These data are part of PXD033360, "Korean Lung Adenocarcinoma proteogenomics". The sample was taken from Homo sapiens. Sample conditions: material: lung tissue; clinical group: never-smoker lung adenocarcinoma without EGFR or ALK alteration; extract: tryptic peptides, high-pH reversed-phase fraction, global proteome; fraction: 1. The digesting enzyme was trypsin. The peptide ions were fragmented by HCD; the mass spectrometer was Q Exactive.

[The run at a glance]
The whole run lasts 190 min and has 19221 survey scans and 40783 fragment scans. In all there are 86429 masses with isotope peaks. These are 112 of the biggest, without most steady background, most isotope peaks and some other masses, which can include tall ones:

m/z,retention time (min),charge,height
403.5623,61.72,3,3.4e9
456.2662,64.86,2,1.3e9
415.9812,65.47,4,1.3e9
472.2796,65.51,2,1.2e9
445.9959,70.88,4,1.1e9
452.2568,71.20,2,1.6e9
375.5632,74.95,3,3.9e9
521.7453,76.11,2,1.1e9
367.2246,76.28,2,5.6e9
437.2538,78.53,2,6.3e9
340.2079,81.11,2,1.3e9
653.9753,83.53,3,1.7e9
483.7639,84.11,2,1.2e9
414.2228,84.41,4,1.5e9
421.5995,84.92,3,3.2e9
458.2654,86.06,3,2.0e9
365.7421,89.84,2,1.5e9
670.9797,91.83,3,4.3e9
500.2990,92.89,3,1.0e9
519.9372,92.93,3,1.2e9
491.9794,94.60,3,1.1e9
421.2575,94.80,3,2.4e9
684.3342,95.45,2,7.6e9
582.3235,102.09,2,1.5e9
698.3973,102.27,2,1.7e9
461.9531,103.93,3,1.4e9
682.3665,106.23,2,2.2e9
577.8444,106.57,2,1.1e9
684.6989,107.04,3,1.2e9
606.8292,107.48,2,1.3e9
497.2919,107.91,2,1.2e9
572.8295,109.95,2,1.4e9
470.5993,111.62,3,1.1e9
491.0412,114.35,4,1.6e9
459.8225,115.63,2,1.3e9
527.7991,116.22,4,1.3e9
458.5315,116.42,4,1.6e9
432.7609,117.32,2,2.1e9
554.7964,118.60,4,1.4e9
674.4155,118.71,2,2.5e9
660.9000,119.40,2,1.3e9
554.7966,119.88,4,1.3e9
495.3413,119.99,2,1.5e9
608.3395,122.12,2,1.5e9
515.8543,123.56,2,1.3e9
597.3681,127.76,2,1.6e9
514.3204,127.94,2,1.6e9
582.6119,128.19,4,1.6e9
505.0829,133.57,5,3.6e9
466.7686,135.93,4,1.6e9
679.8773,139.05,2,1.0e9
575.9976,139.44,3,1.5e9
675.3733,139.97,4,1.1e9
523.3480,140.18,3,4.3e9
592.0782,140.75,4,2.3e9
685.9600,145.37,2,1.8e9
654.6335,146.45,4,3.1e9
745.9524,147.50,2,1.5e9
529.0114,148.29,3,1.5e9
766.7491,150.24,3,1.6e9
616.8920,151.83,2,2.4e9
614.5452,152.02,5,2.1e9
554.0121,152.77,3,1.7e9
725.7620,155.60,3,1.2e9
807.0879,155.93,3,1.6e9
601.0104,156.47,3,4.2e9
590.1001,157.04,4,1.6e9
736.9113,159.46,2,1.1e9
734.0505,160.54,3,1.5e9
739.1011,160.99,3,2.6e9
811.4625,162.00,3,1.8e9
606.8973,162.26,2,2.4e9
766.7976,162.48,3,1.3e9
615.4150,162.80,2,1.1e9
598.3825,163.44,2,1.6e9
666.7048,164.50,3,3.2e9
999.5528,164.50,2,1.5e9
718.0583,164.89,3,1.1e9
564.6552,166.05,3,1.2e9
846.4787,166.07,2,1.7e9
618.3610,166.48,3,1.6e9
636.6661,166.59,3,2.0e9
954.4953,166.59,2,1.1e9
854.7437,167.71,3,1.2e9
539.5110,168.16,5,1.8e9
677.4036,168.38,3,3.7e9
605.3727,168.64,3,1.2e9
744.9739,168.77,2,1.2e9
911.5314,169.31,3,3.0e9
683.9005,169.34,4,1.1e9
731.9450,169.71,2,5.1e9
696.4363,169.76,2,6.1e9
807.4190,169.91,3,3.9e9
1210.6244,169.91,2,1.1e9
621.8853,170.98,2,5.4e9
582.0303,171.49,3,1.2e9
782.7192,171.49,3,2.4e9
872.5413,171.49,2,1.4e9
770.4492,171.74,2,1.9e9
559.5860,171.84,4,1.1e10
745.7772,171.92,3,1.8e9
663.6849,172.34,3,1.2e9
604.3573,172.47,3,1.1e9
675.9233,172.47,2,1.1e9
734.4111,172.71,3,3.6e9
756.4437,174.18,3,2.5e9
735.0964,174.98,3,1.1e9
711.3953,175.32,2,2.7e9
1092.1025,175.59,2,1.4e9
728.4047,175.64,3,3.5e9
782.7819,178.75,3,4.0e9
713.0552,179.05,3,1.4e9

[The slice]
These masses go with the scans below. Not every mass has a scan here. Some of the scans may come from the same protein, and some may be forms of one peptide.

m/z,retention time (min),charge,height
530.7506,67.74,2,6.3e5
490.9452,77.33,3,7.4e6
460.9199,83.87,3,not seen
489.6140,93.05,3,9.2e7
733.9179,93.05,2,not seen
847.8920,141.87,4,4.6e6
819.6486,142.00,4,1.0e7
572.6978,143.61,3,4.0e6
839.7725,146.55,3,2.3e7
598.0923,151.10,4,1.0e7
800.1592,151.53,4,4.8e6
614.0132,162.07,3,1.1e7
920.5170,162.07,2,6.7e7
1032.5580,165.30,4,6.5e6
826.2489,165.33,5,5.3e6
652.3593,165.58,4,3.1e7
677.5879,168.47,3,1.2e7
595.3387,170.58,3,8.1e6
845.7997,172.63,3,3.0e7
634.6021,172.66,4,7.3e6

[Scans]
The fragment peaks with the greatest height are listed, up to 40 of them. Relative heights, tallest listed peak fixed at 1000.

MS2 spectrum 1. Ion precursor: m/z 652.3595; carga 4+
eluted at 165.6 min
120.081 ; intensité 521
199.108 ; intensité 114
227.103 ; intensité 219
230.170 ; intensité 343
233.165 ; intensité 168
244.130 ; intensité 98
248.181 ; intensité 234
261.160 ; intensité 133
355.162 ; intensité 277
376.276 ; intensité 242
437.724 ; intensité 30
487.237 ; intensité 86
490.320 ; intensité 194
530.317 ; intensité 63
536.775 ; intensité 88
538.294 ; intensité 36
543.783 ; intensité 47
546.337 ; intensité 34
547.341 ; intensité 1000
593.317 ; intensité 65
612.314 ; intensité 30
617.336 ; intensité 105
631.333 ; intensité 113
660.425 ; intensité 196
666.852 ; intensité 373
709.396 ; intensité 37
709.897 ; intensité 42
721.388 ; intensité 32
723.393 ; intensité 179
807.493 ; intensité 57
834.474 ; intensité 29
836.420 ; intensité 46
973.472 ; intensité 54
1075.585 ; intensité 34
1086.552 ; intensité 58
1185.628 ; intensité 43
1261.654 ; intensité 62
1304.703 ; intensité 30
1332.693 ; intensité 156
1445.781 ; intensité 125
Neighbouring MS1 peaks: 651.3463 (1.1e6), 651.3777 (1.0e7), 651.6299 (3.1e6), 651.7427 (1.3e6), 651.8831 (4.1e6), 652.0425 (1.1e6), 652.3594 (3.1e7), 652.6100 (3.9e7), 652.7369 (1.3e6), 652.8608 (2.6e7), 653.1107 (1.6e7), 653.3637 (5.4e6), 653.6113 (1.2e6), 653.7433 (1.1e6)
Annotated peaks: 376.28 y1, 547.34 y3, 660.43 y4, 807.49 y5, 490.32 b2, 1075.59 b7, 538.29 b7(2+), 1261.65 b8, 631.33 b8(2+), 1332.69 b9, 666.85 b9(2+), 1445.78 b10, 723.39 b10(2+), 530.32 y3-NH3, 1304.70 a9, 199.11 internal PE-CO, 227.10 internal PE, 233.17 internal FL-CO, 261.16 internal FL, 355.16 internal PEQ, 120.08 imm(F), 230.17 cleaved tag
Rank 1: [+229.1629]-FLVHDSFWALPEQFLGNK[+229.1629]
Assignment confidence: 99%
Could also be: none

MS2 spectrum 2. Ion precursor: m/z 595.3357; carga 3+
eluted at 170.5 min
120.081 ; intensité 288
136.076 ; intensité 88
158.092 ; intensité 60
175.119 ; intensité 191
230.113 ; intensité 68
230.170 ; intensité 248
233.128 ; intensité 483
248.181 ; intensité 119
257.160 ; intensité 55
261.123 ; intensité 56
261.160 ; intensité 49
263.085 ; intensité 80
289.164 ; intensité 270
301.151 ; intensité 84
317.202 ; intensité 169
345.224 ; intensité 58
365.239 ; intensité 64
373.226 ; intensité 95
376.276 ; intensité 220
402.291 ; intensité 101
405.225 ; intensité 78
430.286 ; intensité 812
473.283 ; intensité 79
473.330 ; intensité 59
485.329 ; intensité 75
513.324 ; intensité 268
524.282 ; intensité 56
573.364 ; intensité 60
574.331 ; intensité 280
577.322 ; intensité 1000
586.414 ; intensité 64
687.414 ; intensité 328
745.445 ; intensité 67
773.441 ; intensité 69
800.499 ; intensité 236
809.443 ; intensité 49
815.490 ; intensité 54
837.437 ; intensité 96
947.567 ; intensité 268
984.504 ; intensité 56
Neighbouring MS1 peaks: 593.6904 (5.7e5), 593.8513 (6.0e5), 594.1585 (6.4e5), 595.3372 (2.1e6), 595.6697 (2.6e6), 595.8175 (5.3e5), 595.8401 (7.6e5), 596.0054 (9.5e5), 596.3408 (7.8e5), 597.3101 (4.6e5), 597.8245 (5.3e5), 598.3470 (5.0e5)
Annotated peaks: 175.12 y1, 345.22 y3, 473.28 y4, 574.33 y5, 687.41 y6, 800.50 y7, 947.57 y8, 317.20 b1, 430.29 b2, 577.32 b3, 837.44 b5, 984.50 b6, 158.09 y1-NH3, 257.16 y2-NH3, 513.32 b3-CH4SO, 773.44 b5-CH4SO, 402.29 a2, 809.44 a5, 230.11 internal TQ, 233.13 internal PY-CO, 261.12 internal PY, 261.16 internal FL, 301.15 internal TQA, 120.08 imm(F), 136.08 imm(Y), 230.17 cleaved tag
Rank 1: [+229.1629]-SLM[+15.9949]PYFLLTQAVR
Assignment confidence: 99%
Could also be: none

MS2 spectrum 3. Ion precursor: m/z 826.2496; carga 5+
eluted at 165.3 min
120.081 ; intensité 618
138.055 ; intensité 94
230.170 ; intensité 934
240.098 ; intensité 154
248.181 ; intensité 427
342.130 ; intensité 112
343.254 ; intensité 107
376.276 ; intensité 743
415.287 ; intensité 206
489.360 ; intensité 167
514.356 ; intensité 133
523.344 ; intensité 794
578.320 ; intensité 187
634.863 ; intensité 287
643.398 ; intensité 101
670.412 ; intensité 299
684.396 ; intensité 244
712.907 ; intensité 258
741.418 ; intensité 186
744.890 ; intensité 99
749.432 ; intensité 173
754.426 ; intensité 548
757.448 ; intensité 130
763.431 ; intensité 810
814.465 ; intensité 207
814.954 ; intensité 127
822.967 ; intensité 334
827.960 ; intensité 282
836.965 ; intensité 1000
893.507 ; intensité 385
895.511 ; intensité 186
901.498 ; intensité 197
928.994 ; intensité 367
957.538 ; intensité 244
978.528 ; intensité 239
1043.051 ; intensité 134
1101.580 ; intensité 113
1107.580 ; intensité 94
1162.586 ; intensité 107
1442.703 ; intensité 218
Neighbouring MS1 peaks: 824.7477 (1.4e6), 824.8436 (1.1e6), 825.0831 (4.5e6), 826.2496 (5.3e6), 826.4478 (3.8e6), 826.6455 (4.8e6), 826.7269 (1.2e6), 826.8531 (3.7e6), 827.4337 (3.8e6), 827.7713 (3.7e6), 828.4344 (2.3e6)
Annotated peaks: 376.28 y1, 523.34 y2, 670.41 y3, 757.45 y4, 814.47 y5, 901.50 y6, 1101.58 y8, 1442.70 y11, 928.99 y13(2+), 978.53 y14(2+), 1043.05 y15(2+), 343.25 b1, 578.32 b9(2+), 634.86 b10(2+), 684.40 b11(2+), 712.91 b12(2+), 763.43 b13(2+), 836.97 b14(2+), 893.51 b15(2+), 957.54 b16(2+), 895.51 b21(3+), 1162.59 y17-NH3(2+), 754.43 b13-H2O(2+), 827.96 b14-H2O(2+), 342.13 internal PED, 415.29 internal GK[+229.1629], 514.36 internal VGK[+229.1629], 643.40 internal EVGK[+229.1629], 120.08 imm(F), 230.17 cleaved tag
Rank 1: [+229.1629]-LSGSARPQELVGTFIQQEVGK[+229.1629]PEDEASGSFFK[+229.1629] selected as M+1
Assignment confidence: 98%
Could also be: none

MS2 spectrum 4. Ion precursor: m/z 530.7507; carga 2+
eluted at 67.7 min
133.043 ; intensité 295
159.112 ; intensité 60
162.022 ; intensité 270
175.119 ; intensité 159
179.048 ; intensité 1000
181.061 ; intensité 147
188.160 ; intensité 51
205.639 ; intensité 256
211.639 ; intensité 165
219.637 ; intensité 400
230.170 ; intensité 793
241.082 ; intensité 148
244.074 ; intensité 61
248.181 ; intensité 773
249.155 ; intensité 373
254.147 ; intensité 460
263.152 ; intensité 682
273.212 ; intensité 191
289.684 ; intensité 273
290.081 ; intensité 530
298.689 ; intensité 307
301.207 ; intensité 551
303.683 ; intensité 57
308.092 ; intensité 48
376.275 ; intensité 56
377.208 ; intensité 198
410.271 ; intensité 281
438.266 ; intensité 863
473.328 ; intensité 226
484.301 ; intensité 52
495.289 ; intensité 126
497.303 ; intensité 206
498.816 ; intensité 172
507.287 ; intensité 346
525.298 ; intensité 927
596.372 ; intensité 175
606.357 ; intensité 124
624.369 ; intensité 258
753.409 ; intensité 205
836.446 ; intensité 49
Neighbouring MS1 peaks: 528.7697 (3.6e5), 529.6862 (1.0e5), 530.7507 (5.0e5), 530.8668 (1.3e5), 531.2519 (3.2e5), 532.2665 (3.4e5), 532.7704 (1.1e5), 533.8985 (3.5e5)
Annotated peaks: 179.05 y1, 308.09 y2, 301.21 b1, 438.27 b2, 525.30 b3, 624.37 b4, 753.41 b5, 377.21 b5(2+), 290.08 y2-H2O, 507.29 b3-H2O, 606.36 b4-H2O, 303.68 b4-H2O(2+), 273.21 a1, 410.27 a2, 497.30 a3, 596.37 a4, 133.04 imm(C(cam)), 230.17 cleaved tag
Rank 1: [+229.1629]-AHSVEEC[+57.0215]
Assignment confidence: 99%
Could also be: none

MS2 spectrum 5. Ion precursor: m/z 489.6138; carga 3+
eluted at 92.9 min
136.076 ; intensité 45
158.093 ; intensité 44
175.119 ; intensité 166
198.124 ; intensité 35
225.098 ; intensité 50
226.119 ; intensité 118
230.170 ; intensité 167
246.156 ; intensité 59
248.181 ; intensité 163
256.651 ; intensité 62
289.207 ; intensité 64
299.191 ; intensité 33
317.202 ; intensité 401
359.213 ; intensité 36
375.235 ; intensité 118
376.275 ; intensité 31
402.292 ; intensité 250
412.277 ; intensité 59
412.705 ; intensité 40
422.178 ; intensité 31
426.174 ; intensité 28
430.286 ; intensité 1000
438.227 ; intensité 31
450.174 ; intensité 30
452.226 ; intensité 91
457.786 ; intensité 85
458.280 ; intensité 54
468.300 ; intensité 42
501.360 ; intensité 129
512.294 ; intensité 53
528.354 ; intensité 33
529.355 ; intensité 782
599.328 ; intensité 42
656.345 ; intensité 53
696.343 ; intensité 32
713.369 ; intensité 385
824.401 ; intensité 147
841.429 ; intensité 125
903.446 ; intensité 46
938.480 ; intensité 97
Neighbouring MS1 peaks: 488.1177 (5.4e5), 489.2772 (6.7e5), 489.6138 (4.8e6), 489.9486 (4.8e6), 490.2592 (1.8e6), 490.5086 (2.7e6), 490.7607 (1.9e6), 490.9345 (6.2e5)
Annotated peaks: 175.12 y1, 375.24 y3, 512.29 y4, 256.65 y4(2+), 599.33 y5, 656.35 y6, 713.37 y7, 841.43 y8, 938.48 y9, 317.20 b1, 430.29 b2, 529.36 b3, 158.09 y1-NH3, 696.34 y7-NH3, 824.40 y8-NH3, 412.71 y8-NH3(2+), 412.28 b2-H2O, 289.21 a1, 402.29 a2, 501.36 a3, 198.12 internal PQ-CO, 225.10 internal SH, 226.12 internal PQ, 230.17 cleaved tag
Rank 1: [+229.1629]-SIVPQGGSHSLR
Assignment confidence: 99%
Could also be: none

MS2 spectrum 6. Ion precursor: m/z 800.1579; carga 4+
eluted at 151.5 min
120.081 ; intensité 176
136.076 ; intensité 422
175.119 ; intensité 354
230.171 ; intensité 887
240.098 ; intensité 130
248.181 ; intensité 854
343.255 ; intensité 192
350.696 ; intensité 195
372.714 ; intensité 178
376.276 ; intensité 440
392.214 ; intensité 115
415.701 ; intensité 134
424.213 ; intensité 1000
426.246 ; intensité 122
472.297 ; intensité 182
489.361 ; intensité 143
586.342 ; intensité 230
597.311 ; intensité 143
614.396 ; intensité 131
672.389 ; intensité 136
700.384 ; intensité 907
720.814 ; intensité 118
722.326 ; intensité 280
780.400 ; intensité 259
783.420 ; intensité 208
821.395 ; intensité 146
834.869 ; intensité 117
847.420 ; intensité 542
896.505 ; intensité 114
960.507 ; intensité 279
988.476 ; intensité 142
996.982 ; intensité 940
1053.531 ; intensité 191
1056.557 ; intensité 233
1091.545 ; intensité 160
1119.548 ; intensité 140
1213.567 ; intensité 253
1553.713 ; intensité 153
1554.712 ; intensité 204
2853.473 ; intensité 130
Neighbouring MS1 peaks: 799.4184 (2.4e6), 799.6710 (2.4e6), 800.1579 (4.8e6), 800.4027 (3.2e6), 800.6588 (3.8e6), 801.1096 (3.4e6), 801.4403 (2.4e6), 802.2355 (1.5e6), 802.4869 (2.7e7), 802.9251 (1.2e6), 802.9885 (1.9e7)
Annotated peaks: 175.12 y1, 722.33 y6, 821.40 y7, 1213.57 y11, 1553.71 y14, 996.98 y18(2+), 1053.53 y19(2+), 343.26 b1, 472.30 b2, 586.34 b3, 700.38 b4, 847.42 b5, 960.51 b6, 1091.55 b7, 988.48 y18-NH3(2+), 783.42 b5-CH4SO, 896.51 b6-CH4SO, 672.39 a4, 136.08 imm(Y), 230.17 cleaved tag, 1554.71 y14 13C
Rank 1: [+229.1629]-LENNM[+15.9949]LMLPSVRPQDAGTYVC[+57.0215]TATNR selected as M+1
Assignment confidence: 90%
Could also be: none

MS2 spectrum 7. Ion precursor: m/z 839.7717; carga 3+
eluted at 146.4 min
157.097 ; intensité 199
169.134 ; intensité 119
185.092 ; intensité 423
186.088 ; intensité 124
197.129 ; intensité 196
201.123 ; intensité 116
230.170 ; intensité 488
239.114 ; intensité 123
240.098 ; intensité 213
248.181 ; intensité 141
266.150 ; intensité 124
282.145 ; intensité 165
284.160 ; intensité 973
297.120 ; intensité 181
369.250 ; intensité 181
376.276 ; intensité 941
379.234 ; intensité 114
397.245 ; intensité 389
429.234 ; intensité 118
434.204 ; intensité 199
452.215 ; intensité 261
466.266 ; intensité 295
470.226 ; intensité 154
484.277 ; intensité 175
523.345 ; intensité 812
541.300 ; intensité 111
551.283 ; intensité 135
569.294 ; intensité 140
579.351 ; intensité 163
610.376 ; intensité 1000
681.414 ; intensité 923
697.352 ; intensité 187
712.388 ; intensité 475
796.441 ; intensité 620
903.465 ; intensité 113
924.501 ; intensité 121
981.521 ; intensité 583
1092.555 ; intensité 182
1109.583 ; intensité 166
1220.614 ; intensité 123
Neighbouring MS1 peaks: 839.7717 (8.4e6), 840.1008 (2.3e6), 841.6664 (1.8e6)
Annotated peaks: 376.28 y1, 523.35 y2, 610.38 y3, 681.41 y4, 796.44 y5, 924.50 y6, 981.52 y7, 1109.58 y8, 903.47 y15(2+), 185.09 b2, 284.16 b3, 397.25 b4, 484.28 b5, 712.39 b7, 1092.56 y8-NH3, 1220.61 y9-NH3, 266.15 b3-H2O, 379.23 b4-H2O, 466.27 b5-H2O, 579.35 b6-H2O, 157.10 a2, 369.25 a4, 169.13 internal PV-CO, 186.09 internal QG, 197.13 internal PV, 201.12 internal IS, 282.15 internal PPS, 429.23 internal ISID, 470.23 internal PPSST, 569.29 internal PPSSTV, 230.17 cleaved tag
Rank 1: SPVISIDPPSSTVQQGQDASFK[+229.1629]
Assignment confidence: 99%
Could also be: none

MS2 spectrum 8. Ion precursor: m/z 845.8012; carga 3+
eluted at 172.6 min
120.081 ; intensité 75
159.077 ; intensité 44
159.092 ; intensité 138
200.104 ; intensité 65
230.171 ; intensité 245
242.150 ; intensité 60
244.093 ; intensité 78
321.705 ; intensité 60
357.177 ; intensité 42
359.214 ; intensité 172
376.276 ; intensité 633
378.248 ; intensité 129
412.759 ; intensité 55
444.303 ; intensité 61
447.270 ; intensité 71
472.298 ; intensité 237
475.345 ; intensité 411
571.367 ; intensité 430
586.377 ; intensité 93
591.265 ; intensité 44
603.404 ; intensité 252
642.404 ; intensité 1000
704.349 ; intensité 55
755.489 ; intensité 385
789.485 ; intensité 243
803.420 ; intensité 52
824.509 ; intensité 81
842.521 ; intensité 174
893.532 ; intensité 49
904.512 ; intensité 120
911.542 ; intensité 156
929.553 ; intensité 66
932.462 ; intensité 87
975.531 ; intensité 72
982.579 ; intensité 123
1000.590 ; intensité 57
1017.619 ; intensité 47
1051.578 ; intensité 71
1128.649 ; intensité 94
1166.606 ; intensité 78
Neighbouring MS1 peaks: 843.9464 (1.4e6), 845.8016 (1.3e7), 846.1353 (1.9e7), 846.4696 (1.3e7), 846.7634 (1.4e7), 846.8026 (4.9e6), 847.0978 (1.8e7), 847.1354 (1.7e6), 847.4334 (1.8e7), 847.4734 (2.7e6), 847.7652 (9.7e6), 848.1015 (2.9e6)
Annotated peaks: 376.28 y1, 475.35 y2, 603.40 y3, 789.49 y4, 904.51 y5, 1051.58 y6, 1166.61 y7, 359.21 b1, 472.30 b2, 571.37 b3, 642.40 b4, 755.49 b5, 842.52 b6, 929.55 b7, 1000.59 b8, 1128.65 b9, 586.38 y3-NH3, 824.51 b6-H2O, 911.54 b7-H2O, 982.58 b8-H2O, 444.30 a2, 159.08 internal SA, 200.10 internal AQ, 242.15 internal QL, 244.09 internal QD, 357.18 internal LQD, 120.08 imm(F), 159.09 imm(W), 230.17 cleaved tag
Rank 1: [+229.1629]-EIVAISSAQLQDFDWQVK[+229.1629]
Assignment confidence: 99%
Could also be: none
Probable second peptide in the scan: [+229.1629]-DMDLVEVNEAFAPQYLAVER, 3+, precursor 846.76. Ions: 591.27 b3, 704.35 b4, 803.42 b5, 932.46 b6, 975.53 y8

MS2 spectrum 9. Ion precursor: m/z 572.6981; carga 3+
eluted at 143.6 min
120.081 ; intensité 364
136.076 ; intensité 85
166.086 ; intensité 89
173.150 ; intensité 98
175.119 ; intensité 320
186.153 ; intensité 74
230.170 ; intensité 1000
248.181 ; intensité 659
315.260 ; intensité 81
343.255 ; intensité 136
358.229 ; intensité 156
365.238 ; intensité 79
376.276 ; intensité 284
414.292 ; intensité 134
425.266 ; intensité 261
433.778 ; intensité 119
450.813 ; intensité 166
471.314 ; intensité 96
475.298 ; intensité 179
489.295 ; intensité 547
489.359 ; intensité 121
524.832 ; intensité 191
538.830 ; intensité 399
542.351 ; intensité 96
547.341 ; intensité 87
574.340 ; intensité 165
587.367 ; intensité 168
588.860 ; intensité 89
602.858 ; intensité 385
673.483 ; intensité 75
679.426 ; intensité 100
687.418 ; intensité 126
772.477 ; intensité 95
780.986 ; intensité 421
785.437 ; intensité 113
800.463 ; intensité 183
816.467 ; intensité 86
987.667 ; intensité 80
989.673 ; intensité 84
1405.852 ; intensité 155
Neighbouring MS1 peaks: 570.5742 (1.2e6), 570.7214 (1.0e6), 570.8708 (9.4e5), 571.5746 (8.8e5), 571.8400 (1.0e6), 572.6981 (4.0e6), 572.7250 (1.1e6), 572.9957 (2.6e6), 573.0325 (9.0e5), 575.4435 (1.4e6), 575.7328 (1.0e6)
Annotated peaks: 175.12 y1, 450.81 y6(2+), 687.42 y11(2+), 343.26 b1, 414.29 b2, 816.47 b6, 587.37 b7(2+), 679.43 b9(2+), 315.26 a1, 230.17 cleaved tag
Rank 1: [+229.1629]-LALSSDK[+229.1629]IAALR
Assignment confidence: 99%
Could also be: none

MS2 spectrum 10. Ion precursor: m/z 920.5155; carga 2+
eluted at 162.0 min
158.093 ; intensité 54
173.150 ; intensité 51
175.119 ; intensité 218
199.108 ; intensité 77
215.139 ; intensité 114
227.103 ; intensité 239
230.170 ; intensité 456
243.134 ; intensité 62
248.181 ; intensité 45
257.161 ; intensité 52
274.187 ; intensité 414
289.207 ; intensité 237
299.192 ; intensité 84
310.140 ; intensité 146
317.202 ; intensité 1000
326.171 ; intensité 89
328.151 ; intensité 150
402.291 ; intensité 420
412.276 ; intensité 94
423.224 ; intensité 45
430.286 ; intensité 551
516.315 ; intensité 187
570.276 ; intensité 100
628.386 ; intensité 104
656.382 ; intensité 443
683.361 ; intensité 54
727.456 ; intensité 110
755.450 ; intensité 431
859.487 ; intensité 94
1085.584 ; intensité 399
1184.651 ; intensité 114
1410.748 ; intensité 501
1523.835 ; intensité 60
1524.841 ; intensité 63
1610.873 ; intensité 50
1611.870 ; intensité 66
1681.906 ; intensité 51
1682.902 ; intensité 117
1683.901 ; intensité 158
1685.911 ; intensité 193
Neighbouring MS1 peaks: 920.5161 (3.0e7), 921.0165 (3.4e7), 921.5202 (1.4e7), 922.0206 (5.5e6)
Annotated peaks: 175.12 y1, 274.19 y2, 516.32 y4, 859.49 y7, 1085.58 y9, 1184.65 y10, 1410.75 y12, 1523.84 y13, 317.20 b1, 430.29 b2, 656.38 b4, 755.45 b5, 158.09 y1-NH3, 257.16 y2-NH3, 412.28 b2-H2O, 289.21 a1, 402.29 a2, 628.39 a4, 727.46 a5, 199.11 internal PE-CO, 215.14 internal TI, 227.10 internal PE, 243.13 internal IE, 310.14 internal PET-H2O, 326.17 internal PEV, 328.15 internal PET, 423.22 internal PEVP, 570.28 internal PETIE, 683.36 internal PETIEL, 230.17 cleaved tag, 1524.84 y13 13C
Rank 1: [+229.1629]-SLPEVPETIELEVR
Assignment confidence: 99%
Could also be: none

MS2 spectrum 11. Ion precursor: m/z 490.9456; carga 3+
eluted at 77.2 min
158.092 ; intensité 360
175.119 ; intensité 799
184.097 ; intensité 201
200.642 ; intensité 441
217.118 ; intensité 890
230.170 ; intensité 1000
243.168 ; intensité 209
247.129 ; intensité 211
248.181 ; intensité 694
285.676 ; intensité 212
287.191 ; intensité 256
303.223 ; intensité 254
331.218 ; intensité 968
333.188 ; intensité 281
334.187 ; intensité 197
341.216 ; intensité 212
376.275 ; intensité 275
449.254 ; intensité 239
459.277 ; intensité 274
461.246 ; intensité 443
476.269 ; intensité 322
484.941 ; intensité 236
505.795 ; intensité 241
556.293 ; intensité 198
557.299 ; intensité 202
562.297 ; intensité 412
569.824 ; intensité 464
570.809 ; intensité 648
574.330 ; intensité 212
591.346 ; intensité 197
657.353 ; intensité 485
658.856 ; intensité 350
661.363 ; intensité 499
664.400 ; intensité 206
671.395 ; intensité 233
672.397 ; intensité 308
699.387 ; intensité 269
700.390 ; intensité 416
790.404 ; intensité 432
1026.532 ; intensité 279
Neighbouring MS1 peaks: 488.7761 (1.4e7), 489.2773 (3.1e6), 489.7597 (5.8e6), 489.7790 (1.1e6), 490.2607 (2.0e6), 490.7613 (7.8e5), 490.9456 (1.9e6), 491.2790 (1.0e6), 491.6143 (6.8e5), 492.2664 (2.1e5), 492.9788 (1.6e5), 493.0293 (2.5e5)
Annotated peaks: 175.12 y1, 333.19 y3, 461.25 y4, 574.33 y5, 661.36 y6, 790.40 y7, 570.81 y10(2+), 331.22 b1, 341.22 b4(2+), 449.25 b6(2+), 505.80 b7(2+), 569.82 b8(2+), 158.09 y1-NH3, 557.30 y5-NH3, 1026.53 y9-NH3, 562.30 y10-NH3(2+), 664.40 b4-NH3, 303.22 a1, 484.94 prec-H2O(3+), 230.17 cleaved tag
Rank 1: [+229.1629]-TPPRESIQASR
Assignment confidence: 99%
Could also be: none

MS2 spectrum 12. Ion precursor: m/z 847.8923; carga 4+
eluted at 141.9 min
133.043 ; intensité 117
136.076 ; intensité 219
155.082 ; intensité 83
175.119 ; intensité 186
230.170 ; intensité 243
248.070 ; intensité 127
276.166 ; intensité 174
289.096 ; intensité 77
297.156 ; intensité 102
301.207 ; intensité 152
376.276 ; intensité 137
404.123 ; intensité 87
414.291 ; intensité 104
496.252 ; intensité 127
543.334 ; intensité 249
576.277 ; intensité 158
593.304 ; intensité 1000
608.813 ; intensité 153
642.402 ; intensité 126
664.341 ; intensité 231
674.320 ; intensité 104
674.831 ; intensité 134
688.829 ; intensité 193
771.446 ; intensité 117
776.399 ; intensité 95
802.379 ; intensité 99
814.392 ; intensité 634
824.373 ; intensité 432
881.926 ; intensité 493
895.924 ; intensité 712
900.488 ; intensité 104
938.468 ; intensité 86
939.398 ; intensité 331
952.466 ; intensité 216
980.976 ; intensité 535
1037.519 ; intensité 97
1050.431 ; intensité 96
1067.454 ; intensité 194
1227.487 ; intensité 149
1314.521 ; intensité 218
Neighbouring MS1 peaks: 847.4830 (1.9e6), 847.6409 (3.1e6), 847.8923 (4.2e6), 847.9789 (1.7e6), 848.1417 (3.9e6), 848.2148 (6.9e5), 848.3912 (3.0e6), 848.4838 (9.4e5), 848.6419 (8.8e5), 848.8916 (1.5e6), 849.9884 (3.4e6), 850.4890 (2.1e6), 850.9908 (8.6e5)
Annotated peaks: 175.12 y1, 276.17 y2, 496.25 y4, 593.30 y5, 297.16 y5(2+), 664.34 y6, 824.37 y7, 939.40 y8, 1067.45 y9, 1227.49 y10, 1314.52 y11, 301.21 b1, 414.29 b2, 543.33 b3, 642.40 b4, 771.45 b5, 900.49 b6, 608.81 b8(2+), 688.83 b9(2+), 814.39 b12(2+), 895.92 b13(2+), 952.47 b14(2+), 980.98 b15(2+), 1037.52 b16(2+), 576.28 y5-NH3, 1050.43 y9-NH3, 155.08 internal PG, 248.07 internal SC[+57.0215], 289.10 internal C[+57.0215]Q, 404.12 internal C[+57.0215]QD, 133.04 imm(C(cam)), 136.08 imm(Y), 230.17 cleaved tag
Rank 1: [+229.1629]-ALEVEEC[+57.0215]RC[+57.0215]PPGYIGLSC[+57.0215]QDC[+57.0215]APGYTR selected as M+1
Assignment confidence: 99%
Could also be: none

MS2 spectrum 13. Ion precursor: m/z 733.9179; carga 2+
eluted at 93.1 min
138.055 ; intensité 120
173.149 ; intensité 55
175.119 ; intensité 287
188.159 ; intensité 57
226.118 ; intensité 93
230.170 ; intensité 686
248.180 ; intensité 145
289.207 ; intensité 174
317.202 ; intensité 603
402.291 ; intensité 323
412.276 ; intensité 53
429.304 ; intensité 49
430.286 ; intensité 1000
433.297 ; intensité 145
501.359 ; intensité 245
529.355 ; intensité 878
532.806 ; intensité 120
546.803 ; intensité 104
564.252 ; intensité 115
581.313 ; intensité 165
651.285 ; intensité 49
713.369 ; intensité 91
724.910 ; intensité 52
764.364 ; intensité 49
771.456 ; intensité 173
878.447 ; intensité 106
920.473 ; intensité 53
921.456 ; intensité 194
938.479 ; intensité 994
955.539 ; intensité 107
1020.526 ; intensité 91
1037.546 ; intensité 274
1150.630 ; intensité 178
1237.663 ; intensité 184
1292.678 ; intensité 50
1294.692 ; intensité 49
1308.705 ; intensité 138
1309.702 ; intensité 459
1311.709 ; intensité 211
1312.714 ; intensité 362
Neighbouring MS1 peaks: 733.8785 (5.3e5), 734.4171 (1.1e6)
The same neutral mass as scan 5, at another charge and at about the same time. The peaks in common include scan 5's b1, b2, b3, y1, y7 and y9.
Annotated peaks: 175.12 y1, 713.37 y7, 938.48 y9, 1037.55 y10, 1150.63 y11, 317.20 b1, 430.29 b2, 529.36 b3, 955.54 b8, 546.80 b9(2+), 581.31 y5-H2O, 920.47 y9-H2O, 921.46 y9-NH3, 1020.53 y10-NH3, 412.28 b2-H2O, 289.21 a1, 402.29 a2, 501.36 a3, 724.91 prec-H2O(2+), 226.12 internal PQ, 564.25 internal PQGGSH, 230.17 cleaved tag
Rank 1: [+229.1629]-SIVPQGGSHSLR
Assignment confidence: 99%
Could also be: none

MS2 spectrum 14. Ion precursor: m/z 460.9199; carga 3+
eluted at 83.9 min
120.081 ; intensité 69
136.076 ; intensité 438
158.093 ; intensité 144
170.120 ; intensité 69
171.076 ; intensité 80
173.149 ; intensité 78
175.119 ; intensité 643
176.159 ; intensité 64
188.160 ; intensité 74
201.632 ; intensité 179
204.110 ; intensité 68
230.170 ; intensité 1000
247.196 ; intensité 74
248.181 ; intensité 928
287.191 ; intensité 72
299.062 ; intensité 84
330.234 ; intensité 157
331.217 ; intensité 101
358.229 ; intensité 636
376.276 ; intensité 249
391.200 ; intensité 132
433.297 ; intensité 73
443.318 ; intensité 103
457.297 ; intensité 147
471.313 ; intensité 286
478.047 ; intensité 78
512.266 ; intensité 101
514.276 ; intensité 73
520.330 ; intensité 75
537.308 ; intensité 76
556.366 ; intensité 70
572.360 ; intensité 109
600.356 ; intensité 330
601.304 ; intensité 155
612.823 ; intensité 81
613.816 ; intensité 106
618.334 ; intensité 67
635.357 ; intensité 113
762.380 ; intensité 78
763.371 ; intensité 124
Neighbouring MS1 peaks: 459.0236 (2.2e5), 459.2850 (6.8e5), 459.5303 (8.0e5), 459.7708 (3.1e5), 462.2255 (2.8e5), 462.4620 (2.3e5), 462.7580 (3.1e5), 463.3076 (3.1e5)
Annotated peaks: 175.12 y1, 331.22 y2, 201.63 y3(2+), 618.33 y5, 391.20 y6(2+), 512.27 y8(2+), 358.23 b1, 471.31 b2, 600.36 b3, 158.09 y1-NH3, 514.28 y4-NH3, 601.30 y5-NH3, 330.23 a1, 443.32 a2, 572.36 a3, 136.08 imm(Y), 230.17 cleaved tag
Rank 1: [+229.1629]-QLEYSEARR
Assignment confidence: 99%
Could also be: none

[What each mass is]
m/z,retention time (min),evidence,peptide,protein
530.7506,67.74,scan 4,[+229.1629]-AHSVEEC[+57.0215],HSPG2
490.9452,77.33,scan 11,[+229.1629]-TPPRESIQASR,HSPG2
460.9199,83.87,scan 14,[+229.1629]-QLEYSEARR,PSMD3
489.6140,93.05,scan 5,[+229.1629]-SIVPQGGSHSLR,HSPG2
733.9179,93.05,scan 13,[+229.1629]-SIVPQGGSHSLR,HSPG2
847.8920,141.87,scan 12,[+229.1629]-ALEVEEC[+57.0215]RC[+57.0215]PPGYIGLSC[+57.0215]QDC[+57.0215]APGYTR selected as M+1,HSPG2
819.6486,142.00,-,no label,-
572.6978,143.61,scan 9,[+229.1629]-LALSSDK[+229.1629]IAALR,COMMD8
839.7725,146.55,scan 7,SPVISIDPPSSTVQQGQDASFK[+229.1629],HSPG2
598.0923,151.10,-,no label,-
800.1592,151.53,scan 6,[+229.1629]-LENNM[+15.9949]LMLPSVRPQDAGTYVC[+57.0215]TATNR selected as M+1,HSPG2
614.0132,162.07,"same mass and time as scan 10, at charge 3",[+229.1629]-SLPEVPETIELEVR,HSPG2
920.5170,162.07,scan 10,[+229.1629]-SLPEVPETIELEVR,HSPG2
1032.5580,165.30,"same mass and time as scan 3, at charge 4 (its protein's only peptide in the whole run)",[+229.1629]-LSGSARPQELVGTFIQQEVGK[+229.1629]PEDEASGSFFK[+229.1629] selected as M+1,SEC16A (rests on one peptide)
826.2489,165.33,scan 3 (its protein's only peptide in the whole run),[+229.1629]-LSGSARPQELVGTFIQQEVGK[+229.1629]PEDEASGSFFK[+229.1629] selected as M+1,SEC16A (rests on one peptide)
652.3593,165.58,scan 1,[+229.1629]-FLVHDSFWALPEQFLGNK[+229.1629],HSPG2
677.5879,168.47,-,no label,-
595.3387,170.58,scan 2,[+229.1629]-SLM[+15.9949]PYFLLTQAVR,PSMD3
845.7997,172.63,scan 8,[+229.1629]-EIVAISSAQLQDFDWQVK[+229.1629],COMMD8
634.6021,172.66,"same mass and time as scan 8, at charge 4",[+229.1629]-EIVAISSAQLQDFDWQVK[+229.1629],COMMD8

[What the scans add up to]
- Scans 1, 4, 5, 6, 7, 10, 11, 12 and 13: 8 peptides of Basement membrane-specific heparan sulfate proteoglycan core protein (HSPG2, P98160). These scans cover residues 410-420, 589-606, 725-731, 1524-1550, 1686-1697, 3021-3042, 3621-3646 and 4222-4235 of its 4391 residues.
- Scans 2 and 14: 2 peptides of 26S proteasome non-ATPase regulatory subunit 3 (PSMD3, O43242). These scans cover residues 299-307 and 356-368 of its 534 residues.
- Scans 8 and 9: 2 peptides of COMM domain-containing protein 8 (COMMD8, Q9NX08). These scans cover residues 108-137 of its 183 residues.